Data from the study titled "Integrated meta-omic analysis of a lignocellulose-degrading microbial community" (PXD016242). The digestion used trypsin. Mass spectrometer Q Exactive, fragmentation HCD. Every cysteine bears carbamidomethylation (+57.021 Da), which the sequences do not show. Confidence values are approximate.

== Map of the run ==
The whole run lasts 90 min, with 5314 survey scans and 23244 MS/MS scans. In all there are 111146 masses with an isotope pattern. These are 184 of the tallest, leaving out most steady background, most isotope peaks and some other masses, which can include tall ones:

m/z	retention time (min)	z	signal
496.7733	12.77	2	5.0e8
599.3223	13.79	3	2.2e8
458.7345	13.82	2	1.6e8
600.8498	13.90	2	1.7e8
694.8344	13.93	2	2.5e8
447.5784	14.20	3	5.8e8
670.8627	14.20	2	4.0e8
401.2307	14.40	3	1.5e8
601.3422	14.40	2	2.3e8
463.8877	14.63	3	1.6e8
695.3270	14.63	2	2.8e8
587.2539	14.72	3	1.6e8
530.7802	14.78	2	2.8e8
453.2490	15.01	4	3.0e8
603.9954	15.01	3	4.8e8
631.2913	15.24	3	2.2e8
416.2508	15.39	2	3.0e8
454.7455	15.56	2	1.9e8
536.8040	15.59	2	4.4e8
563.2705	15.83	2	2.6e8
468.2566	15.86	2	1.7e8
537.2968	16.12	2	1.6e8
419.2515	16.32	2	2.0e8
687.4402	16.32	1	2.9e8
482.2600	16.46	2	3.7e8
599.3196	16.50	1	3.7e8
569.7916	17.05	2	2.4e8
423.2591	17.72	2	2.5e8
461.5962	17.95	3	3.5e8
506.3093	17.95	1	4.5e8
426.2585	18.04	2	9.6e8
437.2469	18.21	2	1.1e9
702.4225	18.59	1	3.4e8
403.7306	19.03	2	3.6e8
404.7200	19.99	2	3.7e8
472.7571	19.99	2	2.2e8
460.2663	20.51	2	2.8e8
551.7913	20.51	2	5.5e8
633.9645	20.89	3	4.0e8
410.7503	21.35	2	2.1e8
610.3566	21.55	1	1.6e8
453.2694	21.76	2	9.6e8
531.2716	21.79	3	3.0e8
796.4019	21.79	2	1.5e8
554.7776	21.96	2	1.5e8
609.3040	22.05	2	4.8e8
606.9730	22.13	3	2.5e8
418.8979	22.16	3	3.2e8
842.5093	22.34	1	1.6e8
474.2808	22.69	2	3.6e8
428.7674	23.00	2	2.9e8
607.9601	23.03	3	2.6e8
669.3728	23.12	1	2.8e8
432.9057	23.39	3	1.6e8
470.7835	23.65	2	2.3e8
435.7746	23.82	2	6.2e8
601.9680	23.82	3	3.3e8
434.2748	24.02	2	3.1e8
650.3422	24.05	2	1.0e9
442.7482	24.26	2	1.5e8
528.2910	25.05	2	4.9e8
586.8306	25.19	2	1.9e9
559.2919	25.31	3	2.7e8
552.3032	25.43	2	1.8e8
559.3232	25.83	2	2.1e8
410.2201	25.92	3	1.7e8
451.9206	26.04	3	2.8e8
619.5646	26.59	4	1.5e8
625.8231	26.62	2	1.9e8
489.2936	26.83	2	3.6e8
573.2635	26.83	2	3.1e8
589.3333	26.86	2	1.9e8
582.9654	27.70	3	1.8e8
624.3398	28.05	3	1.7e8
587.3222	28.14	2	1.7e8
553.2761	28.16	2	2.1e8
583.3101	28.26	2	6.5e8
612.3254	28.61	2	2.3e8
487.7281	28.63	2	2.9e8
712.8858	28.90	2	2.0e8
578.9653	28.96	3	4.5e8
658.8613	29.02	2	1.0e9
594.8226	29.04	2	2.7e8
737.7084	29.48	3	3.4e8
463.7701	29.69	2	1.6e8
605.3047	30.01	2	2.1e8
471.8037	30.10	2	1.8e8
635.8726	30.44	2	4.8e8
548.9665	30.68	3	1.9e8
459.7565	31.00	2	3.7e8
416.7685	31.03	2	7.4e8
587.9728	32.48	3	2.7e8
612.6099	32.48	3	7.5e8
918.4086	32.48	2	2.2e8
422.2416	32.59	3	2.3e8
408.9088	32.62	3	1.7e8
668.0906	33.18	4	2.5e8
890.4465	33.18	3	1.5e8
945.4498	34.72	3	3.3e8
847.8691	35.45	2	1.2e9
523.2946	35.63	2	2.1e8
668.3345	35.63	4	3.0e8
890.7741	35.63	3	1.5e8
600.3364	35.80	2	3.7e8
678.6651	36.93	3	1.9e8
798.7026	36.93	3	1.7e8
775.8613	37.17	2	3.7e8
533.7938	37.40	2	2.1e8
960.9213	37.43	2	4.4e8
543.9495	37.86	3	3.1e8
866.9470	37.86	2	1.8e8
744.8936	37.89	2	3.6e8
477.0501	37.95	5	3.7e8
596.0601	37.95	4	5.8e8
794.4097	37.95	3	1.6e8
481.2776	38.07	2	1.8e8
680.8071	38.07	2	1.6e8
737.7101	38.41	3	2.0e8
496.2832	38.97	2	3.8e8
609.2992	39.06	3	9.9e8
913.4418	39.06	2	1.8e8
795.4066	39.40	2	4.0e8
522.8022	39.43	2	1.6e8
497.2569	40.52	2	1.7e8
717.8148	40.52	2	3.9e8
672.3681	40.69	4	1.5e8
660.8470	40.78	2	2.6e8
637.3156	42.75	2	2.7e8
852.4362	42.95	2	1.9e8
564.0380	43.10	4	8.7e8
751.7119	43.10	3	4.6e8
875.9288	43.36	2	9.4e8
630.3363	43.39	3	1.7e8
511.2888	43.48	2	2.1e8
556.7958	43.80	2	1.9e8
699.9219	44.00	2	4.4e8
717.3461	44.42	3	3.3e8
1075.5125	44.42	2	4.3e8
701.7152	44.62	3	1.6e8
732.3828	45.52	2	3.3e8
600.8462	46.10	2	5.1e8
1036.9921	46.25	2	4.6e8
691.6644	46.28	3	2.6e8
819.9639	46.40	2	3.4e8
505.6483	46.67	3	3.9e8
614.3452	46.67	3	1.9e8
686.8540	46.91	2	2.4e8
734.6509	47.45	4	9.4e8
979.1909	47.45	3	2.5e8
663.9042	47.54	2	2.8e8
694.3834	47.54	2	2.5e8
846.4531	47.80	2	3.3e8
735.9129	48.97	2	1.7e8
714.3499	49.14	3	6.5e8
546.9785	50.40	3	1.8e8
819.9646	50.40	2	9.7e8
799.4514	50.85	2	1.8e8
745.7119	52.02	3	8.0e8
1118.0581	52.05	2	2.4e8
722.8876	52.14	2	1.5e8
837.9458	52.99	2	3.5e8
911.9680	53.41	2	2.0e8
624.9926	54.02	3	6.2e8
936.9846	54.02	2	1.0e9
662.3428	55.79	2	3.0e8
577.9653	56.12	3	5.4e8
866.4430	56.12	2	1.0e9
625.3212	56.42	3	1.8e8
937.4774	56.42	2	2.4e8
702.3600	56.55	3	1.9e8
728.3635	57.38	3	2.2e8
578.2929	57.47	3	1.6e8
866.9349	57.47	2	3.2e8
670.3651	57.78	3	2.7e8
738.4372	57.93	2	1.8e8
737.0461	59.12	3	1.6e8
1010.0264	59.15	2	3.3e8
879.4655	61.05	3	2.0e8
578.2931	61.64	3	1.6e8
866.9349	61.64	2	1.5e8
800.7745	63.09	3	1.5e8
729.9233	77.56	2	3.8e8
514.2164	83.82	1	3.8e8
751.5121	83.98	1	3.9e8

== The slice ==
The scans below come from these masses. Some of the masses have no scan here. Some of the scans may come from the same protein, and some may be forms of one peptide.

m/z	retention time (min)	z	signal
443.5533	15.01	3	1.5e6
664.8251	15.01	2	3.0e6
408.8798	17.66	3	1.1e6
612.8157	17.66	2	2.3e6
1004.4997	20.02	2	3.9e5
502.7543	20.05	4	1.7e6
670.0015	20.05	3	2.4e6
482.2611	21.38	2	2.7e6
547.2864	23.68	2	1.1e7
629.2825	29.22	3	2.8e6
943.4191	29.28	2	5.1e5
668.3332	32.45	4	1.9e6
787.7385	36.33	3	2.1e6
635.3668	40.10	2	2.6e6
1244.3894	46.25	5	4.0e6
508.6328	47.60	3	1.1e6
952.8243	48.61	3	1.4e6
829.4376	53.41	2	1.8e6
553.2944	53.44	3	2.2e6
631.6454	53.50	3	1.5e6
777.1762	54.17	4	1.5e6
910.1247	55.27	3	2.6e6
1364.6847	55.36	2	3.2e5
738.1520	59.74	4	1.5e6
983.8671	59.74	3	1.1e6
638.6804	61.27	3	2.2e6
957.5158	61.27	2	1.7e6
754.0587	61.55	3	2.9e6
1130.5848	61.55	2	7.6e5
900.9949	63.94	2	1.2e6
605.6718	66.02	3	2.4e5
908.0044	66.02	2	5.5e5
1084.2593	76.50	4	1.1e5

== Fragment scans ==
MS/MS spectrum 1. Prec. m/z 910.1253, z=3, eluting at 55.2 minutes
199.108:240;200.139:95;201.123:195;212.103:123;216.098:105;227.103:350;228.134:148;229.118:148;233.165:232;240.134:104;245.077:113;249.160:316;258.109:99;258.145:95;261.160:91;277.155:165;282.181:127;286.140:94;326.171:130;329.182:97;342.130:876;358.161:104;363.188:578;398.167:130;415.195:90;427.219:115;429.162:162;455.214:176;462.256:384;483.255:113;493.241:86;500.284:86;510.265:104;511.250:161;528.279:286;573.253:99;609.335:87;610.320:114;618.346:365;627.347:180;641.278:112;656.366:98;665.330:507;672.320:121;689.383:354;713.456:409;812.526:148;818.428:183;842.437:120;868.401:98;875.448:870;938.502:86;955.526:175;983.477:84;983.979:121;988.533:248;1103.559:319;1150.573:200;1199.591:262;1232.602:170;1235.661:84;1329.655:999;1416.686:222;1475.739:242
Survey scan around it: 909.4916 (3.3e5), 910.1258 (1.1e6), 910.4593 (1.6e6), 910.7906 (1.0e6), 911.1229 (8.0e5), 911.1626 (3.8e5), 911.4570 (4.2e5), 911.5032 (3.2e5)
Peptide candidates:
- ATGANIVTNIEDLSPEDLGEAGVVSEK, probability 99%
Source protein: Thermosome subunit beta (thsB, O26885, Methanothermobacter thermautotrophicus)
Peaks accounted for: 199.108 [internal PE-CO], 200.139 [internal NI-CO], 201.123 [internal VT], 212.103 [b3-H2O], 216.098 [internal TN], 227.103 [internal PE], 228.134 [internal NI], 229.118 [internal DL], 245.077 [internal ED], 258.109 [internal GEA], 258.145 [y2-H2O], 286.140 [internal DLG], 329.182 [internal TNI], 342.130 [internal PED], 358.161 [internal IED], 363.188 [y3], 398.167 [b5-NH3], 415.195 [b5], 427.219 [internal LSPE], 429.162 [internal SPED], 455.214 [internal PEDL], 462.256 [y4], 500.284 [a6], 510.265 [b6-H2O], 511.250 [b6-NH3], 528.279 [b6], 609.335 [b7-H2O], 610.320 [b7-NH3], 618.346 [y6], 627.347 [b7], 641.278 [internal PEDLGE], 665.330 [y13 2+], 689.383 [y7], 818.428 [y8], 842.437 [b9], 875.448 [y9], 938.502 [b10-NH3], 955.526 [b10], 988.533 [y10], 1103.559 [y11], 1199.591 [b12], 1232.602 [y12], 1329.655 [y13], 1416.686 [y14]

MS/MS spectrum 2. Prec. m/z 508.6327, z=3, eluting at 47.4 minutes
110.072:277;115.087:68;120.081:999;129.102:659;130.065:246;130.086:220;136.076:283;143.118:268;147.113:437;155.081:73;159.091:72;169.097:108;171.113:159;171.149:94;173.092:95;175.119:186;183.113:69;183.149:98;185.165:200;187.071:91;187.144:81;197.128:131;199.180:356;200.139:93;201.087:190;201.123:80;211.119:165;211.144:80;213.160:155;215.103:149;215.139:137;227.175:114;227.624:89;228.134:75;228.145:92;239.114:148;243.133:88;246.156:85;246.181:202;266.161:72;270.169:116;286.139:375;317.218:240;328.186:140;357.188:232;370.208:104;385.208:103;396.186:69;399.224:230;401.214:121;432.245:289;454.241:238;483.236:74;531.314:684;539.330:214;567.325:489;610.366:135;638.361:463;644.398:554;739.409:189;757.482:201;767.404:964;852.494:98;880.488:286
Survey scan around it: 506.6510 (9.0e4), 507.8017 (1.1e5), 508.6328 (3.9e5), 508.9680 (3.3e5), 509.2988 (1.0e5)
Peptide candidates:
- AREPLAELIVDAVK, probability 99%
Source protein: Thermosome subunit beta (thsB, O26885, Methanothermobacter thermautotrophicus)
Peaks accounted for: 129.102 [y1-H2O], 130.086 [y1-NH3], 143.118 [internal AV-CO], 147.113 [y1], 171.113 [internal AV], 173.092 [internal AE-CO], 183.149 [internal PL-CO], 185.165 [internal IV-CO], 187.071 [internal DA], 199.180 [internal LI-CO], 201.087 [internal AE], 211.119 [b2-NH3], 211.144 [internal PL], 213.160 [internal IV], 215.103 [internal VD], 215.139 [internal EL-CO], 227.175 [internal LI], 227.624 [b4 2+], 228.145 [b2], 243.133 [internal EL], 246.181 [y2], 266.161 [y5 2+], 286.139 [internal VDA], 317.218 [y3], 328.186 [internal IVD], 357.188 [b3], 385.208 [internal VDAV], 399.224 [internal IVDA], 432.245 [y4], 454.241 [b4], 531.314 [y5], 539.330 [a5], 567.325 [b5], 610.366 [a6], 638.361 [b6], 644.398 [y6], 739.409 [a7], 757.482 [y7], 767.404 [b7], 852.494 [a8], 880.488 [b8]

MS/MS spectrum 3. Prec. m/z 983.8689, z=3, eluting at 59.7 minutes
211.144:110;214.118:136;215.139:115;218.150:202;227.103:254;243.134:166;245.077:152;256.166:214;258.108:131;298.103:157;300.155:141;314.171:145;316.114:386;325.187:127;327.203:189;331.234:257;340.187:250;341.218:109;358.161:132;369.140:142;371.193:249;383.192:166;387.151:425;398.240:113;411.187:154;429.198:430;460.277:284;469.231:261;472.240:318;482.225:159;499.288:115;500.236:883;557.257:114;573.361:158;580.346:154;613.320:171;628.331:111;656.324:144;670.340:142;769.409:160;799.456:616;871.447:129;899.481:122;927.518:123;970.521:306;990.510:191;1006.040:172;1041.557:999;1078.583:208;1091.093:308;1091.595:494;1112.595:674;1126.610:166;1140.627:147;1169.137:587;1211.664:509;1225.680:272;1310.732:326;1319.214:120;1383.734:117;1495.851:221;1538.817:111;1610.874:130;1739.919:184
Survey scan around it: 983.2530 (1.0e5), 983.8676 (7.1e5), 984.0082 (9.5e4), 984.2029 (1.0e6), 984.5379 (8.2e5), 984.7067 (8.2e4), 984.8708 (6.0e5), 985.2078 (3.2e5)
Peptide candidates:
- AIEDAIGVVAATVEDGKVVAGGGAPEIEIAK, probability 99%
Source protein: Thermosome subunit beta (thsB, O26885, Methanothermobacter thermautotrophicus)
Peaks accounted for: 215.139 [internal IE-CO], 218.150 [y2], 227.103 [internal PE], 243.134 [internal IE], 245.077 [internal ED], 256.166 [internal GVV], 298.103 [internal EDA-H2O], 300.155 [internal DAI], 314.171 [b3], 316.114 [internal EDA], 327.203 [internal GVVA], 331.234 [y3], 340.187 [internal PEI], 341.218 [internal AIGV], 358.161 [internal IED], 411.187 [b4-H2O], 429.198 [b4], 460.277 [y4], 469.231 [internal PEIE], 472.240 [a5], 482.225 [b5-H2O], 500.236 [b5], 573.361 [y5], 613.320 [b6], 670.340 [b7], 769.409 [b8], 799.456 [y7], 927.518 [y9], 970.521 [y20 2+], 1006.040 [y21 2+], 1041.557 [y11], 1091.093 [y23 2+], 1091.595 [y23 2+ M+1], 1112.595 [y12], 1140.627 [y24 2+], 1169.137 [y25 2+], 1211.664 [y13], 1225.680 [y26 2+], 1310.732 [y14], 1495.851 [y16], 1610.874 [y17], 1739.919 [y18]

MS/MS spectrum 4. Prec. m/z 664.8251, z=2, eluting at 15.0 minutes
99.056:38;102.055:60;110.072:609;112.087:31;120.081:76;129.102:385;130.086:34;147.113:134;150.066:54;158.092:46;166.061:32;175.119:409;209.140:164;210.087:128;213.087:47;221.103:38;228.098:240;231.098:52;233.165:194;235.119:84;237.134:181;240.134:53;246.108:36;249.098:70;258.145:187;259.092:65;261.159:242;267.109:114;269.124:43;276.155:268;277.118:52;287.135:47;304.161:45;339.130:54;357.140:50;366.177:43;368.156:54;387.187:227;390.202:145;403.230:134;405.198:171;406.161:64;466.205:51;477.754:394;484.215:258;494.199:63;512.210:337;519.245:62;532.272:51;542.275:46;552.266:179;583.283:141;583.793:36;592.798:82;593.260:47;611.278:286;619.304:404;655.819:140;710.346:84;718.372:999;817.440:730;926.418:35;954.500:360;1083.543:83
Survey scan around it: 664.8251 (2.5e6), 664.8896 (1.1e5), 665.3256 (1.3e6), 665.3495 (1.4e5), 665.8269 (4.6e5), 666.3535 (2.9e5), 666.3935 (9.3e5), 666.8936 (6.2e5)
Peptide candidates:
- GSTEHVVSEVER, probability 99%
Source protein: Thermosome subunit beta (thsB, O26885, Methanothermobacter thermautotrophicus)
Peaks accounted for: 102.055 [imm(E)], 110.072 [imm(H)], 112.087 [imm(R-NH3)], 158.092 [y1-NH3], 175.119 [y1], 209.140 [internal HV-CO], 213.087 [internal TE-H2O], 228.098 [b3-H2O], 231.098 [internal TE], 237.134 [internal HV], 246.108 [b3], 249.098 [internal EH-H2O], 267.109 [internal EH], 287.135 [y2-NH3], 304.161 [y2], 357.140 [b4-H2O], 366.177 [internal EHV], 368.156 [internal TEH], 403.230 [y3], 477.754 [y8 2+], 484.215 [a5], 494.199 [b5-H2O], 512.210 [b5], 532.272 [y4], 542.275 [y9 2+], 583.283 [a6], 583.793 [y10-H2O 2+], 592.798 [y10 2+], 611.278 [b6], 619.304 [y5], 655.819 [parent-H2O 2+], 710.346 [b7], 718.372 [y6], 817.440 [y7], 926.418 [b9], 954.500 [y8], 1083.543 [y9]

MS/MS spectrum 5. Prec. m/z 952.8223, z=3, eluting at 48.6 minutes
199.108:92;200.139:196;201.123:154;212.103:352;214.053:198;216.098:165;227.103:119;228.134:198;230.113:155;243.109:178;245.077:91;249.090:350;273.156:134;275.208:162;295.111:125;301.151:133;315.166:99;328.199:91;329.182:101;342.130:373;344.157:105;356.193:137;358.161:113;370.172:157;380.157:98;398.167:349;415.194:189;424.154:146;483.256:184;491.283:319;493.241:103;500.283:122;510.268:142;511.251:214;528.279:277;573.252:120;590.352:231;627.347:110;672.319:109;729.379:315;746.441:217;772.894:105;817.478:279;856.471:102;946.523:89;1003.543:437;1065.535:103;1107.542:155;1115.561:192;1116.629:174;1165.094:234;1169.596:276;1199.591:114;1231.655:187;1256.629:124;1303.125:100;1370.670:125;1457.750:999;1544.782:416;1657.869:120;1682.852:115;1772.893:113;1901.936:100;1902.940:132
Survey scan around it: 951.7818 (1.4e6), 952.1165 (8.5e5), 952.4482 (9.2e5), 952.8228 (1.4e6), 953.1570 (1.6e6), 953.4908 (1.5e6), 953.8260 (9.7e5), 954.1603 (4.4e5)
Against scan 1, the neutral mass is about 128.09 Da heavier. The peaks in common include scan 1's b5, b6, b7 and b12. Shifted by that mass: scan 1's y3 to 491.283 (y4 here), y4 to 590.352 (y5 here), y6 to 746.441 (y7 here), y7 to 817.478 (y8 here), y8 to 946.523 (y9 here).
Peptide candidates:
- ATGANIVTNIEDLSPEDLGEAGVVSEKK, probability 99%
Source protein: Thermosome subunit beta (thsB, O26885, Methanothermobacter thermautotrophicus)
Peaks accounted for: 199.108 [internal PE-CO], 200.139 [internal NI-CO], 201.123 [internal VT], 212.103 [b3-H2O], 216.098 [internal TN], 227.103 [internal PE], 228.134 [internal NI], 230.113 [b3], 243.109 [internal GAN], 245.077 [internal ED], 273.156 [a4], 275.208 [y2], 301.151 [b4], 315.166 [internal VTN], 329.182 [internal TNI], 342.130 [internal PED], 344.157 [internal TGAN], 356.193 [internal GANI], 358.161 [internal IED], 398.167 [b5-NH3], 415.194 [b5], 491.283 [y4], 500.283 [a6], 510.268 [b6-H2O], 511.251 [b6-NH3], 528.279 [b6], 590.352 [y5], 627.347 [b7], 729.379 [y14 2+], 746.441 [y7], 772.894 [y15 2+], 817.478 [y8], 946.523 [y9], 1003.543 [y10], 1115.561 [y21 2+], 1116.629 [y11], 1165.094 [y22 2+], 1199.591 [b12], 1231.655 [y12], 1457.750 [y14], 1544.782 [y15], 1657.869 [y16], 1772.893 [y17], 1901.936 [y18], 1902.940 [y18 M+1]

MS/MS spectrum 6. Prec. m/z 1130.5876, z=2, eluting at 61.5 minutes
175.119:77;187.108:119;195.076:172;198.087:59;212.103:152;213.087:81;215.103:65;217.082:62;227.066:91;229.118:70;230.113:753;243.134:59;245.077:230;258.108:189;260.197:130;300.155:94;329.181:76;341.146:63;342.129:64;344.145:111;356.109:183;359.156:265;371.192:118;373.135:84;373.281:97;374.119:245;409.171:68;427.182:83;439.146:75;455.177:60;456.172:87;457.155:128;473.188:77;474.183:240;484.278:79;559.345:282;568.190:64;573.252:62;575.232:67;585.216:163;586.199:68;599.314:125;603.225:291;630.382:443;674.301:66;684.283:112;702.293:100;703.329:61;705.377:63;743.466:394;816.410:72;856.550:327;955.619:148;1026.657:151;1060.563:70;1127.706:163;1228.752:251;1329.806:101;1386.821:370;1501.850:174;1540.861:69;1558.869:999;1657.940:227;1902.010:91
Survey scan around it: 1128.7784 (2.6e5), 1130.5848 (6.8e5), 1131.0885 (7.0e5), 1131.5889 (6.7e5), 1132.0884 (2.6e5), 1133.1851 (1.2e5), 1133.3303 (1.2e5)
Peptide candidates:
- TQEDEVGDGTTTAVIIAGELLK, probability 99%
Source protein: Thermosome subunit beta (thsB, O26885, Methanothermobacter thermautotrophicus) (or a close relative)
Peaks accounted for: 212.103 [b2-H2O], 213.087 [b2-NH3], 217.082 [internal ED-CO], 227.066 [internal ED-H2O], 229.118 [internal EV], 230.113 [b2], 243.134 [internal EL], 245.077 [internal ED], 258.108 [internal QE], 260.197 [y2], 300.155 [internal GEL], 341.146 [b3-H2O], 342.129 [b3-NH3], 344.145 [internal DEV], 356.109 [internal EDE-H2O], 359.156 [b3], 371.192 [internal IAGE], 373.135 [internal QED], 373.281 [y3], 374.119 [internal EDE], 456.172 [b4-H2O], 457.155 [b4-NH3], 473.188 [internal EDEV], 474.183 [b4], 559.345 [y5], 575.232 [a5], 585.216 [b5-H2O], 586.199 [b5-NH3], 603.225 [b5], 630.382 [y6], 674.301 [a6], 684.283 [b6-H2O], 702.293 [b6], 743.466 [y7], 856.550 [y8], 955.619 [y9], 1026.657 [y10], 1127.706 [y11], 1228.752 [y12], 1329.806 [y13], 1386.821 [y14], 1501.850 [y15], 1540.861 [y16-H2O], 1558.869 [y16], 1657.940 [y17], 1902.010 [y19]

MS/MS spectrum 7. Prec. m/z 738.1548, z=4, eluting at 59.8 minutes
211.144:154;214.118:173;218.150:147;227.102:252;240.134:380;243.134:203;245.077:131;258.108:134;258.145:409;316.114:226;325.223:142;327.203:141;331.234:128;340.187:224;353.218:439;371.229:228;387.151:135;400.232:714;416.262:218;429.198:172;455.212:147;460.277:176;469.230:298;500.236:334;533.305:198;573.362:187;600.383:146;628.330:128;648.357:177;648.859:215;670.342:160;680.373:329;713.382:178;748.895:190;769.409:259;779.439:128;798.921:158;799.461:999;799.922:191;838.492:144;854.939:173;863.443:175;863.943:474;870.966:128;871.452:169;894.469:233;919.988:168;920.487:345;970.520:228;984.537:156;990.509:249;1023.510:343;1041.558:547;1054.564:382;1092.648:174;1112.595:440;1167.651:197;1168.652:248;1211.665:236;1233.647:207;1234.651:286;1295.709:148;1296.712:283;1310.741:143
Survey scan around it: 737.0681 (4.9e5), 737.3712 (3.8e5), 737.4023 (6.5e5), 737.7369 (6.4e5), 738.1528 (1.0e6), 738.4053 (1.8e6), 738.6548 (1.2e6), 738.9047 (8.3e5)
Same neutral mass as scan 3, at another charge and at about the same time. The peaks in common include scan 3's y4, y5, y7, y11, y12, y13, y14 and y20 2+.
Peptide candidates:
- AIEDAIGVVAATVEDGKVVAGGGAPEIEIAK, probability 99%
Source protein: Thermosome subunit beta (thsB, O26885, Methanothermobacter thermautotrophicus)
Peaks accounted for: 218.150 [y2], 316.114 [internal EDA], 327.203 [internal GVVA], 331.234 [y3], 340.187 [internal PEI], 400.232 [y7 2+], 429.198 [b4], 460.277 [y4], 469.230 [internal PEIE], 500.236 [b5], 573.362 [y5], 670.342 [b7], 769.409 [b8], 799.461 [y7], 970.520 [y20 2+], 984.537 [y10], 1041.558 [y11], 1112.595 [y12], 1211.665 [y13], 1310.741 [y14]
Probably mixed in: EVDKPFLM[Oxidation]PIEDVFSITGR (3+, m/z 737.04): 533.305 [y5], 680.373 [y6], 779.439 [y7], 894.469 [y8], 1023.510 [y9], 1233.647 [y11]

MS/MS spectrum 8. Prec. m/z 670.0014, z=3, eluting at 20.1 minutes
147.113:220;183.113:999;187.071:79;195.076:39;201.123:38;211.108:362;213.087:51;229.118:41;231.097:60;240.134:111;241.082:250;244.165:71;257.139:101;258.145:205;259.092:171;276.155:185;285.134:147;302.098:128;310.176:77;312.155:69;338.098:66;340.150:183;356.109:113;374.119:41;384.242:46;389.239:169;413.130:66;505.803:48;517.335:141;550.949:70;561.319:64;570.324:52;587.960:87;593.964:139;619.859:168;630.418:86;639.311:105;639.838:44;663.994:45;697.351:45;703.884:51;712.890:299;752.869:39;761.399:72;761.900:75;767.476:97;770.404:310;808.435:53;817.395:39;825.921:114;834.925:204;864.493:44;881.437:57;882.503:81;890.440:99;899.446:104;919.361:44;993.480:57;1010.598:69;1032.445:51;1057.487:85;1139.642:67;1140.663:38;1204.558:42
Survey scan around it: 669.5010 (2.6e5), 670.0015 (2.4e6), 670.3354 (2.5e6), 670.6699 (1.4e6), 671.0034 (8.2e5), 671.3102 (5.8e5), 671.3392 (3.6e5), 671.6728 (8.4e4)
Peptide candidates:
- [Gln->pyro-Glu]-QVEEDGEVEKDHIKIEK, probability 99%
Source protein: Thermosome subunit beta (thsB, O26885, Methanothermobacter thermautotrophicus)
Peaks accounted for: 147.113 [y1], 183.113 [a2], 187.071 [internal GE], 201.123 [internal VE-CO], 211.108 [b2], 229.118 [internal VE], 231.097 [internal EE-CO], 241.082 [internal EE-H2O], 258.145 [y2-H2O], 259.092 [internal EE], 276.155 [y2], 302.098 [internal EDG], 312.155 [a3], 340.150 [b3], 356.109 [internal EED-H2O], 374.119 [internal EED], 384.242 [y6 2+], 389.239 [y3], 505.803 [y8 2+], 517.335 [y4], 561.319 [y9-H2O 2+], 570.324 [y9 2+], 619.859 [y10 2+], 630.418 [y5], 663.994 [parent-H2O 3+], 703.884 [y12-H2O 2+], 712.890 [y12 2+], 761.399 [y13-H2O 2+], 761.900 [y13-H2O 2+ M+1], 767.476 [y6], 770.404 [y13 2+], 825.921 [y14-H2O 2+], 834.925 [y14 2+], 864.493 [y7-H2O], 882.503 [y7], 890.440 [y15-H2O 2+], 899.446 [y15 2+], 1010.598 [y8], 1139.642 [y9]

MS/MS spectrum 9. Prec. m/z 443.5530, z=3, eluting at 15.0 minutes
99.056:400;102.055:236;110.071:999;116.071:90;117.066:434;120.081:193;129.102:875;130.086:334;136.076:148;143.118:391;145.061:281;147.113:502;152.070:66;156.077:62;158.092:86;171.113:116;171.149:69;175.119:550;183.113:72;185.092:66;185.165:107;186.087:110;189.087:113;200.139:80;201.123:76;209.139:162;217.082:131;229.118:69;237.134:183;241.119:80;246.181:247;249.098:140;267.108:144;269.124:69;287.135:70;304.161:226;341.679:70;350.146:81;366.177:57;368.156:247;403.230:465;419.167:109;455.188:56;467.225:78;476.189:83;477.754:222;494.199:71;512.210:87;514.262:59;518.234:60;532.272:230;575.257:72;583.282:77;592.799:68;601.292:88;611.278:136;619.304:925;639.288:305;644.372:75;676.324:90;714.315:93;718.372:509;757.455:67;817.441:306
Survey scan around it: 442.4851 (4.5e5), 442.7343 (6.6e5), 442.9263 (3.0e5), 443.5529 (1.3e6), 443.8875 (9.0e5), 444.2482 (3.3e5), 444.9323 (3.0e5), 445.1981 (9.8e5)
Same neutral mass as scan 4, at another charge and at about the same time. Shared peaks include scan 4's y2, y3, y4, y5, y6, y7, y8 2+ and y10 2+.
Peptide candidates:
- GSTEHVVSEVER, probability 99%
Source protein: Thermosome subunit beta (thsB, O26885, Methanothermobacter thermautotrophicus)
Peaks accounted for: 102.055 [imm(E)], 110.071 [imm(H)], 117.066 [a2], 145.061 [b2], 158.092 [y1-NH3], 175.119 [y1], 189.087 [internal ST], 201.123 [internal EV-CO], 209.139 [internal HV-CO], 217.082 [internal SE], 229.118 [internal EV], 237.134 [internal HV], 249.098 [internal EH-H2O], 267.108 [internal EH], 287.135 [y2-NH3], 304.161 [y2], 350.146 [internal TEH-H2O], 366.177 [internal EHV], 368.156 [internal TEH], 403.230 [y3], 455.188 [internal STEH], 467.225 [internal TEHV], 477.754 [y8 2+], 494.199 [b5-H2O], 512.210 [b5], 514.262 [y4-H2O], 532.272 [y4], 583.282 [a6], 592.799 [y10 2+], 601.292 [y5-H2O], 611.278 [b6], 619.304 [y5], 718.372 [y6], 817.441 [y7]

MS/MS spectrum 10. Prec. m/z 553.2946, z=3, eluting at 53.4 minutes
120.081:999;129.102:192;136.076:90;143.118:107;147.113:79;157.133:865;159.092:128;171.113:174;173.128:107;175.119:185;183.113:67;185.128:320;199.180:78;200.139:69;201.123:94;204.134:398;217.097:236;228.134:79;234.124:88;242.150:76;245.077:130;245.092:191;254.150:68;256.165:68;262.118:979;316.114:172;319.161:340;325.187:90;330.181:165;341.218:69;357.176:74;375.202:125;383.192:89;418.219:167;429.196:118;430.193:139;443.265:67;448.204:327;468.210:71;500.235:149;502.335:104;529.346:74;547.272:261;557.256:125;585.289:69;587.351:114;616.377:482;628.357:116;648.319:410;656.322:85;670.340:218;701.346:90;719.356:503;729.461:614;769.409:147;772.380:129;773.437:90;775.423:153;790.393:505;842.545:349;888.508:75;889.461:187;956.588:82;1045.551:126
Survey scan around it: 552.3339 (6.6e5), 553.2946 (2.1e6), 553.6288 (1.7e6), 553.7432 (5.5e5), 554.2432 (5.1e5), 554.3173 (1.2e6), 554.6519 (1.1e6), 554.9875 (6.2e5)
Compared with scan 3, the neutral mass is about 1291.72 Da lighter. Shared peaks include scan 3's b4, b5, b7 and b8. Shifted by that mass: scan 3's y16 to 204.134 (y2 here), y18 to 448.204 (y4 here).
Peptide candidates:
- AIEDAIGVVAATVEDGK, probability 99%
Source protein: Thermosome subunit beta (thsB, O26885, Methanothermobacter thermautotrophicus)
Peaks accounted for: 129.102 [y1-H2O], 143.118 [internal IG-CO], 147.113 [y1], 157.133 [a2], 171.113 [internal IG], 173.128 [internal TV-CO], 183.113 [internal TV-H2O], 185.128 [b2], 201.123 [internal TV], 204.134 [y2], 242.150 [internal AIG], 245.077 [internal ED], 256.165 [internal GVV], 316.114 [internal EDA], 319.161 [y3], 341.218 [internal AIGV], 357.176 [internal DAIG], 429.196 [b4], 430.193 [y4-H2O], 448.204 [y4], 500.235 [b5], 547.272 [y5], 648.319 [y6], 670.340 [b7], 701.346 [y7-H2O], 719.356 [y7], 769.409 [b8], 772.380 [y8-H2O], 790.393 [y8], 889.461 [y9], 1045.551 [y11]
Probably mixed in: FNILNTILR (2+, m/z 552.33): 175.119 [y1], 262.118 [b2], 375.202 [b3], 502.335 [y4], 616.377 [y5], 729.461 [y6], 842.545 [y7], 956.588 [y8]

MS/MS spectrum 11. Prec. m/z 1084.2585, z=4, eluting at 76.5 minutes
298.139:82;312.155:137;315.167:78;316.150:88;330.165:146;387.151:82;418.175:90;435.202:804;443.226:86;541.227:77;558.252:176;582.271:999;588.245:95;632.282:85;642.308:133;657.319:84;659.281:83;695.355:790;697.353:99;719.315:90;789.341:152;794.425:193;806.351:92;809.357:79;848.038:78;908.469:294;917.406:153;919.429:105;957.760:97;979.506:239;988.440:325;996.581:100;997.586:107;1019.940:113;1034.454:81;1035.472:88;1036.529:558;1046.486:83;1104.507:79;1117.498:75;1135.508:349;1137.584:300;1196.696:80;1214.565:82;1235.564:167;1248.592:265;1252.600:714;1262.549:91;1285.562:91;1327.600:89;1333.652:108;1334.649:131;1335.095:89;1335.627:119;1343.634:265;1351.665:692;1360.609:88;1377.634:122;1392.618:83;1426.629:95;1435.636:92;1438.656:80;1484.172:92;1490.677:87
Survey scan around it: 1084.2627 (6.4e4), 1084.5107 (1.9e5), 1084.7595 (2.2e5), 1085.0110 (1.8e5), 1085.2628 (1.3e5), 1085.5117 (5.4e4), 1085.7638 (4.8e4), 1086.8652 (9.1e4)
Peptide candidates:
- ITDPSQM[Oxidation]QAFIEQEEQMIRDM[Dioxidation]VNSIVDTGANVLFCQK, probability 40%
- ITDPSQM[Oxidation]QAFIEQEEQM[Dioxidation]IRDMVNSIVDTGANVLFCQK, probability 35%
Positional isomers that this scan does not fully resolve.
Source protein: Thermosome subunit beta (thsB, O26885, Methanothermobacter thermautotrophicus), if the peptide is right
Peaks accounted for, assuming the first: 298.139 [internal VDT-H2O], 312.155 [b3-H2O], 315.167 [internal NSI], 316.150 [internal VDT], 330.165 [b3], 387.151 [internal EQE], 418.175 [y3-NH3], 435.202 [y3], 582.271 [y4], 588.245 [internal PSQM[Oxidation]Q], 642.308 [b6], 659.281 [internal PSQM[Oxidation]QA], 695.355 [y5], 789.341 [b7], 794.425 [y6], 908.469 [y7], 917.406 [b8], 979.506 [y8], 988.440 [b9], 1036.529 [y9], 1117.498 [b10-H2O], 1135.508 [b10], 1137.584 [y10], 1235.564 [y11-NH3], 1248.592 [b11], 1252.600 [y11], 1285.562 [b21 2+], 1333.652 [y12-H2O], 1334.649 [y12-NH3], 1335.095 [b22 2+], 1335.627 [y34 3+], 1351.665 [y12], 1360.609 [b12-NH3], 1377.634 [b12], 1426.629 [b24-H2O 2+], 1435.636 [b24 2+]

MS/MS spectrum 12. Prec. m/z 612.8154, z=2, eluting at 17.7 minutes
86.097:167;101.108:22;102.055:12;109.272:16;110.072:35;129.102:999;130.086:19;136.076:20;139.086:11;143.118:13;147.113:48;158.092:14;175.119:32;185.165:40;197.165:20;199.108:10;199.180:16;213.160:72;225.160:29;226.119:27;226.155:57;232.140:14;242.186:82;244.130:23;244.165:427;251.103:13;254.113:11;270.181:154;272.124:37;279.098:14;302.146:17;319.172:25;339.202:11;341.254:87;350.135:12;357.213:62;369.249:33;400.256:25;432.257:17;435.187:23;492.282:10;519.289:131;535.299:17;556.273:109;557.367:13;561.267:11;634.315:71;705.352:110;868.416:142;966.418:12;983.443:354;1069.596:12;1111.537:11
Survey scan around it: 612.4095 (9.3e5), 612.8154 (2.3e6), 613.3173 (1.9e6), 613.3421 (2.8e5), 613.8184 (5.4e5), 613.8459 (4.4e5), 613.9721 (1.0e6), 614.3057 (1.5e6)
Peptide candidates:
- LKDYADSISGR, probability 99%
Source protein: Thermosome subunit beta (thsB, O26885, Methanothermobacter thermautotrophicus)
Peaks accounted for: 86.097 [imm(L/I)], 101.108 [imm(K)], 136.076 [imm(Y)], 158.092 [y1-NH3], 175.119 [y1], 225.160 [b2-NH3], 232.140 [y2], 242.186 [b2], 302.146 [y3-NH3], 319.172 [y3], 339.202 [b3-H2O], 350.135 [internal DYA], 357.213 [b3], 432.257 [y4], 519.289 [y5], 556.273 [y10 2+], 634.315 [y6], 705.352 [y7], 868.416 [y8], 966.418 [y9-NH3], 983.443 [y9], 1111.537 [y10]

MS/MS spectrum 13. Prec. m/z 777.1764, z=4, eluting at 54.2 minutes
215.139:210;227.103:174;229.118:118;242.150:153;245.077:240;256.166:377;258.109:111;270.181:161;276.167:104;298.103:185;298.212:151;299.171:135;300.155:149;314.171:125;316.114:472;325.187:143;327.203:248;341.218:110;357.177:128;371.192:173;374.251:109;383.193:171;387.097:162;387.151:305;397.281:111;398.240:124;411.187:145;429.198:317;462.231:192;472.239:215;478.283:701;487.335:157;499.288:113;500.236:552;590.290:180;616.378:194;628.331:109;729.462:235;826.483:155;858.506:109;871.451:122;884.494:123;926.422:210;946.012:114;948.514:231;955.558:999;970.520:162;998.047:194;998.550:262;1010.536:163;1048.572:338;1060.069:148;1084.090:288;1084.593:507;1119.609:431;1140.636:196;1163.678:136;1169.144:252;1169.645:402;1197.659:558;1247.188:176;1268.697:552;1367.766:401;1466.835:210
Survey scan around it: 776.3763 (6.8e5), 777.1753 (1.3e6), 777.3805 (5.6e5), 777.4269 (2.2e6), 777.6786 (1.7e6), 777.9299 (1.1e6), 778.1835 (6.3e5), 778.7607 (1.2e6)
Against scan 7, the neutral mass is about 156.09 Da heavier. The peaks in common include scan 7's b4 and b5. Shifted by that mass, divided by the ion's charge: that scan's y4 to 616.378 (y5 here), y5 to 729.462 (y6 here), y7 to 955.558 (y8 here), y7 2+ to 478.283 (y8 2+ here), y10 to 1140.636 (y11 here).
Peptide candidates:
- AIEDAIGVVAATVEDGKVVAGGGAPEIEIAKR, probability 99%
Source protein: Thermosome subunit beta (thsB, O26885, Methanothermobacter thermautotrophicus)
Peaks accounted for: 227.103 [internal PE], 229.118 [internal VE], 242.150 [internal AIG], 245.077 [internal ED], 256.166 [internal GVV], 270.181 [internal IGV], 298.103 [internal EDA-H2O], 300.155 [internal DAI], 314.171 [b3], 316.114 [internal EDA], 327.203 [internal GVVA], 341.218 [internal AIGV], 357.177 [internal DAIG], 374.251 [y3], 411.187 [b4-H2O], 429.198 [b4], 472.239 [a5], 478.283 [y8 2+], 487.335 [y4], 500.236 [b5], 616.378 [y5], 729.462 [y6], 826.483 [y17 2+], 858.506 [y7], 946.012 [b20-H2O 2+], 948.514 [y19 2+], 955.558 [y8], 998.047 [y20 2+], 998.550 [y20 2+ M+1], 1048.572 [y21 2+], 1084.090 [y22 2+], 1084.593 [y22 2+ M+1], 1119.609 [y23 2+], 1140.636 [y11], 1169.144 [y24 2+], 1169.645 [y24 2+ M+1], 1197.659 [y12], 1247.188 [y26 2+], 1268.697 [y13], 1367.766 [y14], 1466.835 [y15]

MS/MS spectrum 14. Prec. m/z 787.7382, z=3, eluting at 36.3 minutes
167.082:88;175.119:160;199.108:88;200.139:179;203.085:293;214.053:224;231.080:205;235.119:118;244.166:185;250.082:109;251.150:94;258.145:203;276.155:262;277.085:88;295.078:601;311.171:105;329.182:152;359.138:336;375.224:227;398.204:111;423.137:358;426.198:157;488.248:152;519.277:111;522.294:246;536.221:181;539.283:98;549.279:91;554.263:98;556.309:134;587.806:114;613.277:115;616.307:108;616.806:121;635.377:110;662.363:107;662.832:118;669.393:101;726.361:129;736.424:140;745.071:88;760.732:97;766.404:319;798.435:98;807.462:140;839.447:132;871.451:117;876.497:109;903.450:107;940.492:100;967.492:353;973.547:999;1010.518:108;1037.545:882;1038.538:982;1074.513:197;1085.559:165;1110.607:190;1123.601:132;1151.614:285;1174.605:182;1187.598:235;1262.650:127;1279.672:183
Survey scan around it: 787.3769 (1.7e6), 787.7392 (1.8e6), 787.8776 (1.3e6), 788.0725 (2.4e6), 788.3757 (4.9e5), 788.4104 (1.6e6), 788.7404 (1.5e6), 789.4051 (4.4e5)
Peptide candidates:
- KAENLLEM[Oxidation]EIHPTIIAM[Oxidation]GYR, probability 99%
Source protein: Thermosome subunit beta (thsB, O26885, Methanothermobacter thermautotrophicus)
Peaks accounted for: 175.119 [y1], 200.139 [b2], 311.171 [b3-H2O], 329.182 [b3], 426.198 [b4-NH3], 519.277 [y9 2+], 539.283 [b5-NH3], 549.279 [y5-CH4SO], 556.309 [b5], 587.806 [y10 2+], 613.277 [y5], 662.363 [y6-CH4SO], 662.832 [b11 2+], 669.393 [b6], 726.361 [y6], 766.404 [parent-CH4SO 3+], 798.435 [b7], 839.447 [y7], 871.451 [y15-CH4SO 2+], 876.497 [y8-CH4SO], 903.450 [y15 2+], 940.492 [y8], 973.547 [y9-CH4SO], 1010.518 [b9-CH4SO], 1037.545 [y9], 1074.513 [b9], 1110.607 [y10-CH4SO], 1123.601 [b10-CH4SO], 1174.605 [y10], 1187.598 [b10]

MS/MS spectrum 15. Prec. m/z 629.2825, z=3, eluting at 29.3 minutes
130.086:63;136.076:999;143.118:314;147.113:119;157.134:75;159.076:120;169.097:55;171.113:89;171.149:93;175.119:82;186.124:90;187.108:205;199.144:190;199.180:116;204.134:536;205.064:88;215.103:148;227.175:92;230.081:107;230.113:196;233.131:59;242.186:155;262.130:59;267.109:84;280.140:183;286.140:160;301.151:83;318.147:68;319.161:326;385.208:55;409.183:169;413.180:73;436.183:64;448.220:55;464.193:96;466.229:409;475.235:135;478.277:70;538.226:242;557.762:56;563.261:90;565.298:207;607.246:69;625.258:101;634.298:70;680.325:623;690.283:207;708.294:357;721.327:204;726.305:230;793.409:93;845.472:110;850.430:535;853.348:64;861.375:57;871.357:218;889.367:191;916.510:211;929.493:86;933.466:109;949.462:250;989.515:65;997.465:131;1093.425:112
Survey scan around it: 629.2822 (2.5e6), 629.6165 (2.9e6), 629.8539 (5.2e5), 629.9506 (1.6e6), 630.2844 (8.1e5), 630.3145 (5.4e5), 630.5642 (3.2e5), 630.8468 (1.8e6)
Peptide candidates:
- AAHEESTYM[Oxidation]GIDVFDGK, probability 99%
Source protein: Thermosome subunit beta (thsB, O26885, Methanothermobacter thermautotrophicus)
Peaks accounted for: 130.086 [y1-NH3], 136.076 [imm(Y)], 143.118 [internal GI-CO], 147.113 [y1], 171.113 [internal GI], 186.124 [y2-H2O], 187.108 [y2-NH3], 204.134 [y2], 205.064 [internal M[Oxidation]G], 215.103 [internal DV], 262.130 [b3-H2O], 267.109 [internal HE], 280.140 [b3], 286.140 [internal GID], 301.151 [y3-H2O], 318.147 [internal M[Oxidation]GI], 319.161 [y3], 385.208 [internal GIDV], 409.183 [b4], 436.183 [b8-H2O 2+], 448.220 [y4-H2O], 466.229 [y4], 538.226 [b5], 565.298 [y5], 607.246 [b6-H2O], 625.258 [b6], 680.325 [y6], 708.294 [b7-H2O], 726.305 [b7], 793.409 [y7], 850.430 [y8], 861.375 [a8], 871.357 [b8-H2O], 889.367 [b8], 933.466 [y9-CH4SO], 997.465 [y9], 1093.425 [b10]

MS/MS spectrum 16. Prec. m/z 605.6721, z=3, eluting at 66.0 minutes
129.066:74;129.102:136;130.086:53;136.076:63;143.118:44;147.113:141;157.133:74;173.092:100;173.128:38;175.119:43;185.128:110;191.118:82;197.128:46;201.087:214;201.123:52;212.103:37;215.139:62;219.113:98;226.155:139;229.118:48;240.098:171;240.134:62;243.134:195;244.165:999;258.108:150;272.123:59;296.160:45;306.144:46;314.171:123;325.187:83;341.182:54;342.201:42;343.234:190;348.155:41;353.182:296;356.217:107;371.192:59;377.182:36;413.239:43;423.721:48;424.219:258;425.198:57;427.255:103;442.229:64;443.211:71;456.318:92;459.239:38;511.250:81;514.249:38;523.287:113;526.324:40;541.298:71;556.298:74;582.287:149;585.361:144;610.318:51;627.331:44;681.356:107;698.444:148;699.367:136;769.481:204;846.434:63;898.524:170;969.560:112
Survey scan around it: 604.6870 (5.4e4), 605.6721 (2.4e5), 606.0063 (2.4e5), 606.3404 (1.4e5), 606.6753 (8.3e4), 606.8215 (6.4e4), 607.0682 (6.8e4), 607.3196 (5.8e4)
Peptide candidates:
- EQLAVSAFAEALEIVPK, probability 99%
Source protein: Thermosome subunit beta (thsB, O26885, Methanothermobacter thermautotrophicus)
Peaks accounted for: 129.102 [y1-H2O], 130.086 [y1-NH3], 147.113 [y1], 157.133 [internal LA-CO], 173.092 [internal AE-CO], 185.128 [internal LA], 191.118 [internal AF-CO], 197.128 [internal VP], 201.087 [internal AE], 215.139 [internal LE-CO], 219.113 [internal AF], 226.155 [y2-H2O], 240.098 [b2-H2O], 243.134 [internal LE], 244.165 [y2], 258.108 [b2], 272.123 [internal AEA], 296.160 [internal EAL-H2O], 306.144 [internal SAF], 314.171 [internal EAL], 342.201 [internal EIV], 343.234 [y3], 348.155 [internal FAE], 353.182 [b3-H2O], 356.217 [internal LEI], 371.192 [b3], 377.182 [internal SAFA], 424.219 [b4-H2O], 425.198 [b4-NH3], 427.255 [internal ALEI], 442.229 [b4], 443.211 [internal EALE], 456.318 [y4], 523.287 [b5-H2O], 541.298 [b5], 585.361 [y5], 610.318 [b6-H2O], 681.356 [b7-H2O], 698.444 [y6], 699.367 [b7], 769.481 [y7], 846.434 [b8], 898.524 [y8], 969.560 [y9]

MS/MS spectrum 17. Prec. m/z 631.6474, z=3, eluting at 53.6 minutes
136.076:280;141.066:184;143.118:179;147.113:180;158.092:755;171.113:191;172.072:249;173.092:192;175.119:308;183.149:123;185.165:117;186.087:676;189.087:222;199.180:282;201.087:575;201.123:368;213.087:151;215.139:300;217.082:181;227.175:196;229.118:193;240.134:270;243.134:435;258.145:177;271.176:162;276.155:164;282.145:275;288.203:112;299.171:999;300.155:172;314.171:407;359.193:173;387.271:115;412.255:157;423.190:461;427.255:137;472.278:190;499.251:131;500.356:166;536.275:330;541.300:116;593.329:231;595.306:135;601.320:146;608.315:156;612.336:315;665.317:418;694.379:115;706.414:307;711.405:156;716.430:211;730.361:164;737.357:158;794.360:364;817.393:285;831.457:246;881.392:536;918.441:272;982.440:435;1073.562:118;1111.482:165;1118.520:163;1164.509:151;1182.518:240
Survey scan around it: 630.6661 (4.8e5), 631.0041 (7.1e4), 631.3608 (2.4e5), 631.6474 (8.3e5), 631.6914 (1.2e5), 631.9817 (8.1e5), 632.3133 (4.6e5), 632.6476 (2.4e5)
Peptide candidates:
- NALIEAVAETSEELM[Oxidation]EK, probability 99%
Source protein: Elongation factor G (Cthe_1794, A3DGD6, Acetivibrio thermocellus)
Peaks accounted for: 143.118 [internal AV-CO], 147.113 [y1], 158.092 [a2], 171.113 [internal AV], 173.092 [internal EA-CO], 186.087 [b2], 189.087 [internal TS], 199.180 [internal LI-CO], 201.087 [internal EA], 215.139 [internal IE-CO], 217.082 [internal SE], 227.175 [internal LI], 243.134 [internal IE], 258.145 [y2-H2O], 271.176 [a3], 276.155 [y2], 282.145 [b3-NH3], 299.171 [b3], 300.155 [internal EAV], 314.171 [internal IEA], 359.193 [y3-CH4SO], 412.255 [b4], 423.190 [y3], 427.255 [internal ALIE], 472.278 [y4-CH4SO], 536.275 [y4], 541.300 [b5], 595.306 [b6-NH3], 601.320 [y5-CH4SO], 612.336 [b6], 665.317 [y5], 694.379 [b7-NH3], 711.405 [b7], 730.361 [y6-CH4SO], 794.360 [y6], 817.393 [y7-CH4SO], 881.392 [y7], 918.441 [y8-CH4SO], 982.440 [y8], 1111.482 [y9], 1118.520 [y10-CH4SO], 1164.509 [y10-H2O], 1182.518 [y10]

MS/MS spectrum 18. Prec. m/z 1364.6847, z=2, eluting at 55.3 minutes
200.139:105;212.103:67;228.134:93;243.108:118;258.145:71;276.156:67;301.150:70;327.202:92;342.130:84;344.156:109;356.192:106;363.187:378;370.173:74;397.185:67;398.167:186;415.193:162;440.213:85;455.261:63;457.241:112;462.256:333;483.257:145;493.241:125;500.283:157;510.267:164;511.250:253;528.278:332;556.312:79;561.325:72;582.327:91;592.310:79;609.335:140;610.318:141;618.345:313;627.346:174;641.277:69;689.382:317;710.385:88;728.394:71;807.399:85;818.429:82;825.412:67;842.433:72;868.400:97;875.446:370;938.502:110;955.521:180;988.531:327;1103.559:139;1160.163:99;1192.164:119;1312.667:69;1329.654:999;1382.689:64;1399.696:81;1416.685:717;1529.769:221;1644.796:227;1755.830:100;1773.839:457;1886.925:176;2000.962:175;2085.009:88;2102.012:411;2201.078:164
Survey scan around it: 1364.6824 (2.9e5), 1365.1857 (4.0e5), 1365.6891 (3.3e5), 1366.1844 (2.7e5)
The same neutral mass as scan 1, in a different charge state and at about the same time. Recurring here: scan 1's y6, y7, y8, y9, y10, y11, y13 and y14.
Peptide candidates:
- ATGANIVTNIEDLSPEDLGEAGVVSEK, probability 99%
Source protein: Thermosome subunit beta (thsB, O26885, Methanothermobacter thermautotrophicus)
Peaks accounted for: 200.139 [internal NI-CO], 212.103 [b3-H2O], 228.134 [internal NI], 243.108 [internal GAN], 258.145 [y2-H2O], 276.156 [y2], 301.150 [b4], 327.202 [internal NIV], 342.130 [internal PED], 344.156 [internal TGAN], 356.192 [internal GANI], 363.187 [y3], 397.185 [b5-H2O], 398.167 [b5-NH3], 415.193 [b5], 462.256 [y4], 500.283 [a6], 510.267 [b6-H2O], 511.250 [b6-NH3], 528.278 [b6], 561.325 [y5], 609.335 [b7-H2O], 610.318 [b7-NH3], 618.345 [y6], 627.346 [b7], 641.277 [internal PEDLGE], 689.382 [y7], 710.385 [b8-H2O], 728.394 [b8], 818.429 [y8], 825.412 [b9-NH3], 842.433 [b9], 875.446 [y9], 938.502 [b10-NH3], 955.521 [b10], 988.531 [y10], 1103.559 [y11], 1312.667 [b13], 1329.654 [y13], 1382.689 [b14-NH3], 1399.696 [b14], 1416.685 [y14], 1529.769 [y15], 1644.796 [y16], 1755.830 [y17-H2O], 1773.839 [y17], 1886.925 [y18], 2000.962 [y19], 2102.012 [y20], 2201.078 [y21]

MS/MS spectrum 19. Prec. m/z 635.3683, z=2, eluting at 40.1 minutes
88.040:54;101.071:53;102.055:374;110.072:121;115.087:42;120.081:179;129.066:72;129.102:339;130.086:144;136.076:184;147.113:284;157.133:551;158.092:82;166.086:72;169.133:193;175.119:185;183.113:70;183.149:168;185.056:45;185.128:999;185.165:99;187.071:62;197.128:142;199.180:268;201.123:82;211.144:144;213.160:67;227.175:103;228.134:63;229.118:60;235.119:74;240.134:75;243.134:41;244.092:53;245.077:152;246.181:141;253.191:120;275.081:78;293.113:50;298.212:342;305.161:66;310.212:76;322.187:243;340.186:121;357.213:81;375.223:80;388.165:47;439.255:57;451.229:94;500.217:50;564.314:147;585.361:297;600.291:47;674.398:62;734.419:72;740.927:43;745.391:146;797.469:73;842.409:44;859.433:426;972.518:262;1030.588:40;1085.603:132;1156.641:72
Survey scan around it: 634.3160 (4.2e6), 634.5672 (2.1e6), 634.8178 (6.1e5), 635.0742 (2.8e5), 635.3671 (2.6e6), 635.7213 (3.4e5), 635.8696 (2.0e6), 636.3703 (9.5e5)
Peptide candidates:
- IALLNCPIEVK, probability 99%
Source protein: Thermosome subunit beta (thsB, O26885, Methanothermobacter thermautotrophicus)
Peaks accounted for: 102.055 [imm(E)], 129.102 [y1-H2O], 130.086 [y1-NH3], 147.113 [y1], 157.133 [a2], 183.149 [internal PI-CO], 185.128 [b2], 199.180 [internal LL-CO], 201.123 [internal EV-CO], 211.144 [internal PI], 227.175 [internal LL], 228.134 [internal LN], 229.118 [internal EV], 243.134 [internal IE], 246.181 [y2], 275.081 [internal NC], 298.212 [b3], 340.186 [internal PIE], 357.213 [y3-H2O], 375.223 [y3], 388.165 [internal LNC], 439.255 [internal PIEV], 500.217 [internal CPIE], 585.361 [y5], 745.391 [y6], 842.409 [y7-NH3], 859.433 [y7], 972.518 [y8], 1085.603 [y9], 1156.641 [y10]

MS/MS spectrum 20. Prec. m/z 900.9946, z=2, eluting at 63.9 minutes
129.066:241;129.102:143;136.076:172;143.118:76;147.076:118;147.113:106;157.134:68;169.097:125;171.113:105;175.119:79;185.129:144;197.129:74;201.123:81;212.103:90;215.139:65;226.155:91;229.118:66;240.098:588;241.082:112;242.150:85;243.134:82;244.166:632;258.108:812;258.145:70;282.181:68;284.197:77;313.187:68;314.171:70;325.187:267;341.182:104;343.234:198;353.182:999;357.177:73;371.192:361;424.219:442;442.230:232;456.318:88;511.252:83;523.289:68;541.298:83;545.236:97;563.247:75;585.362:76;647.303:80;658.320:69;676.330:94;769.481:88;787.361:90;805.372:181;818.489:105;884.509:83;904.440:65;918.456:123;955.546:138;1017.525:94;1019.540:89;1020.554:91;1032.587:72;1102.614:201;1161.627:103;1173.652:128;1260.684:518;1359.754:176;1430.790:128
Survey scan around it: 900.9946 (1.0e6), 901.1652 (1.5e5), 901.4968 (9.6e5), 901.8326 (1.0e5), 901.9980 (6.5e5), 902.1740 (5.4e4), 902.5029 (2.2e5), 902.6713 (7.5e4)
Peptide candidates:
- EQLAVSAFADALEIVPK, probability 99%
Source protein: a variant or close relative of Thermosome subunit beta (thsB, O26885, Methanothermobacter thermautotrophicus)
Peaks accounted for: 129.102 [y1-H2O], 143.118 [internal AV-CO], 147.113 [y1], 157.134 [internal LA-CO], 171.113 [internal AV], 185.129 [internal LA], 197.129 [internal VP], 215.139 [internal LE-CO], 226.155 [y2-H2O], 240.098 [b2-H2O], 241.082 [b2-NH3], 242.150 [internal QL], 243.134 [internal LE], 244.166 [y2], 258.108 [b2], 258.145 [internal AVS], 284.197 [internal LAV], 313.187 [internal QLA], 314.171 [internal ALE], 343.234 [y3], 353.182 [b3-H2O], 371.192 [b3], 424.219 [b4-H2O], 442.230 [b4], 456.318 [y4], 523.289 [b5-H2O], 541.298 [b5], 585.362 [y5], 769.481 [y7], 884.509 [y8], 955.546 [y9], 1102.614 [y10], 1173.652 [y11], 1260.684 [y12], 1359.754 [y13], 1430.790 [y14]

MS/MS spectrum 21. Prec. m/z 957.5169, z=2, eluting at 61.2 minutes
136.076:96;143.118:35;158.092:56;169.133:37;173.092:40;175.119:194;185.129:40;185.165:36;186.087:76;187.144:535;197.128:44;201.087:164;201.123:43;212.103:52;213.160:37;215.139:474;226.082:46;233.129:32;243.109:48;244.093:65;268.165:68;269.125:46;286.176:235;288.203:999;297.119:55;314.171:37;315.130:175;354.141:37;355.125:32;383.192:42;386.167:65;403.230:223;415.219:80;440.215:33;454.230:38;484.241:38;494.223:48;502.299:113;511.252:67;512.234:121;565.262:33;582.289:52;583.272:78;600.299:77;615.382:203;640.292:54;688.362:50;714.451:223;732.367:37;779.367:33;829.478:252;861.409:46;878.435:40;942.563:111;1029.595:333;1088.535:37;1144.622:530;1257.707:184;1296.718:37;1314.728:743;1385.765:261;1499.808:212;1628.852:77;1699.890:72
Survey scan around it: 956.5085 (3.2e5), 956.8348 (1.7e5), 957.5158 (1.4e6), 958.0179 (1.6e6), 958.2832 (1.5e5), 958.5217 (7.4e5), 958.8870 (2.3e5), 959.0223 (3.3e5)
Peptide candidates:
- TLAENAGLDSIDVLVDLR, probability 99%
Source protein: Thermosome subunit beta (thsB, O26885, Methanothermobacter thermautotrophicus) (or a close relative)
Peaks accounted for: 158.092 [y1-NH3], 173.092 [internal AE-CO], 175.119 [y1], 185.129 [internal LA], 185.165 [internal VL-CO], 186.087 [internal NA], 187.144 [a2], 197.128 [b2-H2O], 201.087 [internal AE], 201.123 [internal SI], 213.160 [internal VL], 215.139 [b2], 226.082 [internal EN-H2O], 243.109 [internal NAG], 244.093 [internal EN], 268.165 [b3-H2O], 286.176 [b3], 288.203 [y2], 297.119 [internal AEN-H2O], 314.171 [internal LAE], 315.130 [internal AEN], 386.167 [internal AENA], 403.230 [y3], 415.219 [b4], 502.299 [y4], 511.252 [b5-H2O], 512.234 [b5-NH3], 582.289 [b6-H2O], 583.272 [b6-NH3], 600.299 [b6], 615.382 [y5], 640.292 [b7-NH3], 714.451 [y6], 829.478 [y7], 942.563 [y8], 1029.595 [y9], 1144.622 [y10], 1257.707 [y11], 1296.718 [y12-H2O], 1314.728 [y12], 1385.765 [y13], 1499.808 [y14], 1628.852 [y15], 1699.890 [y16]

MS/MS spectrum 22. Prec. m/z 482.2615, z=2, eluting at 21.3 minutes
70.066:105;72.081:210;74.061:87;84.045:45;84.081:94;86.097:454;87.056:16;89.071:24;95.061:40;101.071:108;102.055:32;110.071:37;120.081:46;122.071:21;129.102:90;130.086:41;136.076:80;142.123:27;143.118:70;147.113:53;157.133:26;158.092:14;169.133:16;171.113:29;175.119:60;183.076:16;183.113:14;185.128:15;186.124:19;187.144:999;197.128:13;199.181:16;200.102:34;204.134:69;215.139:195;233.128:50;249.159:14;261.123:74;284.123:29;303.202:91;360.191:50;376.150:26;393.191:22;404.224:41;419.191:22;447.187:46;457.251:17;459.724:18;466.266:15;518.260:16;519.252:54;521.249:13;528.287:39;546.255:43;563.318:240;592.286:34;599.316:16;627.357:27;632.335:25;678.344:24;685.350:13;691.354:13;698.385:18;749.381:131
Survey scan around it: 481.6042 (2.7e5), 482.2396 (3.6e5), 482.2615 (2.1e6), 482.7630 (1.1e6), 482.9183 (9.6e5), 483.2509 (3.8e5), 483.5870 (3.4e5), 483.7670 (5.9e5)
Peptide candidates:
- TIADP[Oxidation]FVGK, probability 60%
Source protein: Elongation factor G (Cthe_1794, A3DGD6, Acetivibrio thermocellus), if the peptide is right
Peaks accounted for: 70.066 [imm(P)], 72.081 [imm(V)], 74.061 [a1], 84.081 [imm(K-NH3)], 86.097 [imm(L/I)], 120.081 [imm(F)], 129.102 [y1-H2O], 130.086 [y1-NH3], 147.113 [y1], 157.133 [internal IA-CO], 185.128 [internal IA], 186.124 [y2-H2O], 187.144 [a2], 197.128 [b2-H2O], 204.134 [y2], 215.139 [b2], 233.128 [internal P[Oxidation]F-CO], 261.123 [internal P[Oxidation]F], 303.202 [y3], 360.191 [internal P[Oxidation]FV], 376.150 [internal DP[Oxidation]F], 447.187 [internal ADP[Oxidation]F], 563.318 [y5], 678.344 [y6], 749.381 [y7]

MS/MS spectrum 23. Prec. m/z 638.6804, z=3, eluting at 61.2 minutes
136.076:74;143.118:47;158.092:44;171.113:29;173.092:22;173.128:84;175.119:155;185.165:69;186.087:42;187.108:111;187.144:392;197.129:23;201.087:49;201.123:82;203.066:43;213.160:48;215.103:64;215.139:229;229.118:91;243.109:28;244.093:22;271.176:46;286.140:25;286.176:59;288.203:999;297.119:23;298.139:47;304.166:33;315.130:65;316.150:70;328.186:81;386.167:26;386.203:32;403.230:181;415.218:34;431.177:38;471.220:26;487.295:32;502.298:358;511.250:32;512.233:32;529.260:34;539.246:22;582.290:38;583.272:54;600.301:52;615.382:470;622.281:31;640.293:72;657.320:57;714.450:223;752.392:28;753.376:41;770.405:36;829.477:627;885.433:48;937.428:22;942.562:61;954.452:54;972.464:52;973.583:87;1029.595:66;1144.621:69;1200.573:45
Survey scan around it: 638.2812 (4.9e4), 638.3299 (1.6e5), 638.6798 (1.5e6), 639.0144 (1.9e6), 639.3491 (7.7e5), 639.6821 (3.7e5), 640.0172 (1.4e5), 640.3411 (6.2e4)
The same neutral mass as scan 21, at another charge and at about the same time. Recurring here: that scan's y3, y4, y5, y6, y7, y8, y9 and y10.
Peptide candidates:
- TLAENAGLDSIDVLVDLR, probability 99%
Source protein: Thermosome subunit beta (thsB, O26885, Methanothermobacter thermautotrophicus) (or a close relative)
Peaks accounted for: 143.118 [internal GL-CO], 158.092 [y1-NH3], 171.113 [internal GL], 173.092 [internal AE-CO], 173.128 [internal SI-CO], 175.119 [y1], 185.165 [internal VL-CO], 186.087 [internal NA], 187.108 [internal DV-CO], 187.144 [a2], 197.129 [b2-H2O], 201.087 [internal AE], 201.123 [internal SI], 203.066 [internal DS], 213.160 [internal VL], 215.103 [internal DV], 215.139 [b2], 229.118 [internal LD], 243.109 [internal NAG], 244.093 [internal EN], 271.176 [y2-NH3], 286.140 [internal GLD], 286.176 [b3], 288.203 [y2], 297.119 [internal AEN-H2O], 298.139 [internal LDS-H2O], 315.130 [internal AEN], 316.150 [internal LDS], 328.186 [internal IDV], 386.167 [internal AENA], 386.203 [y3-NH3], 403.230 [y3], 415.218 [b4], 431.177 [internal DSID], 502.298 [y4], 511.250 [b5-H2O], 512.233 [b5-NH3], 529.260 [b5], 582.290 [b6-H2O], 583.272 [b6-NH3], 600.301 [b6], 615.382 [y5], 640.293 [b7-NH3], 657.320 [b7], 714.450 [y6], 752.392 [b8-H2O], 753.376 [b8-NH3], 770.405 [b8], 829.477 [y7], 885.433 [b9], 942.562 [y8], 954.452 [b10-H2O], 972.464 [b10], 1029.595 [y9], 1144.621 [y10], 1200.573 [b12]

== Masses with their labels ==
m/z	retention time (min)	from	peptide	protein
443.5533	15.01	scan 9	GSTEHVVSEVER	thsB
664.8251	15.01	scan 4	GSTEHVVSEVER	thsB
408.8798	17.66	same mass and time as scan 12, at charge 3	LKDYADSISGR	thsB
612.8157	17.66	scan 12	LKDYADSISGR	thsB
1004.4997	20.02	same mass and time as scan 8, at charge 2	[Gln->pyro-Glu]-QVEEDGEVEKDHIKIEK	thsB
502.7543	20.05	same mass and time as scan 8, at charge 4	[Gln->pyro-Glu]-QVEEDGEVEKDHIKIEK	thsB
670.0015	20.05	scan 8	[Gln->pyro-Glu]-QVEEDGEVEKDHIKIEK	thsB
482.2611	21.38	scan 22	TIADP[Oxidation]FVGK (uncertain)	Elongation factor G (A3DGD6), if the peptide is right
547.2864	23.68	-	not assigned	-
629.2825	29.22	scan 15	AAHEESTYM[Oxidation]GIDVFDGK	thsB
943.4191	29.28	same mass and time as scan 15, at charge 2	AAHEESTYM[Oxidation]GIDVFDGK	thsB
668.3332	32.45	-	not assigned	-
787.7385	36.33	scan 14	KAENLLEM[Oxidation]EIHPTIIAM[Oxidation]GYR	thsB
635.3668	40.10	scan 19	IALLNCPIEVK	thsB
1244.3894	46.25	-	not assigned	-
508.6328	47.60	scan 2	AREPLAELIVDAVK	thsB
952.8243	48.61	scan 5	ATGANIVTNIEDLSPEDLGEAGVVSEKK	thsB
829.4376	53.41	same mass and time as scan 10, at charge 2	AIEDAIGVVAATVEDGK	thsB
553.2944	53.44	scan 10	AIEDAIGVVAATVEDGK	thsB
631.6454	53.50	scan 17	NALIEAVAETSEELM[Oxidation]EK	Elongation factor G (A3DGD6)
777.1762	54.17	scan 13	AIEDAIGVVAATVEDGKVVAGGGAPEIEIAKR	thsB
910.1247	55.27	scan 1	ATGANIVTNIEDLSPEDLGEAGVVSEK	thsB
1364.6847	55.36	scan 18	ATGANIVTNIEDLSPEDLGEAGVVSEK	thsB
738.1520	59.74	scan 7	AIEDAIGVVAATVEDGKVVAGGGAPEIEIAK	thsB
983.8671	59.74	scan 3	AIEDAIGVVAATVEDGKVVAGGGAPEIEIAK	thsB
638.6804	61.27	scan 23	TLAENAGLDSIDVLVDLR	thsB (or a close relative)
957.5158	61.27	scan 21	TLAENAGLDSIDVLVDLR	thsB (or a close relative)
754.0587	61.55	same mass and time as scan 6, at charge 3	TQEDEVGDGTTTAVIIAGELLK	thsB (or a close relative)
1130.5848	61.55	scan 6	TQEDEVGDGTTTAVIIAGELLK	thsB (or a close relative)
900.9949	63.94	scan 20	EQLAVSAFADALEIVPK	a variant or close relative of thsB
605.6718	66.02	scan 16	EQLAVSAFAEALEIVPK	thsB
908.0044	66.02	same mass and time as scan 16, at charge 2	EQLAVSAFAEALEIVPK	thsB
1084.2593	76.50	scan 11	ITDPSQM[Oxidation]QAFIEQEEQMIRDM[Dioxidation]VNSIVDTGANVLFCQK (only a guess)	thsB, if the peptide is right

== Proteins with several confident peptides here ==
- Scans 1, 2, 3, 4, 5, 6, 7, 8, 9, 10, 12, 13, 14, 15, 16, 18, 19, 20, 21 and 23: 16 peptides of Thermosome subunit beta (thsB, O26885, Methanothermobacter thermautotrophicus) or of its close relatives. Scan 11 may belong here too.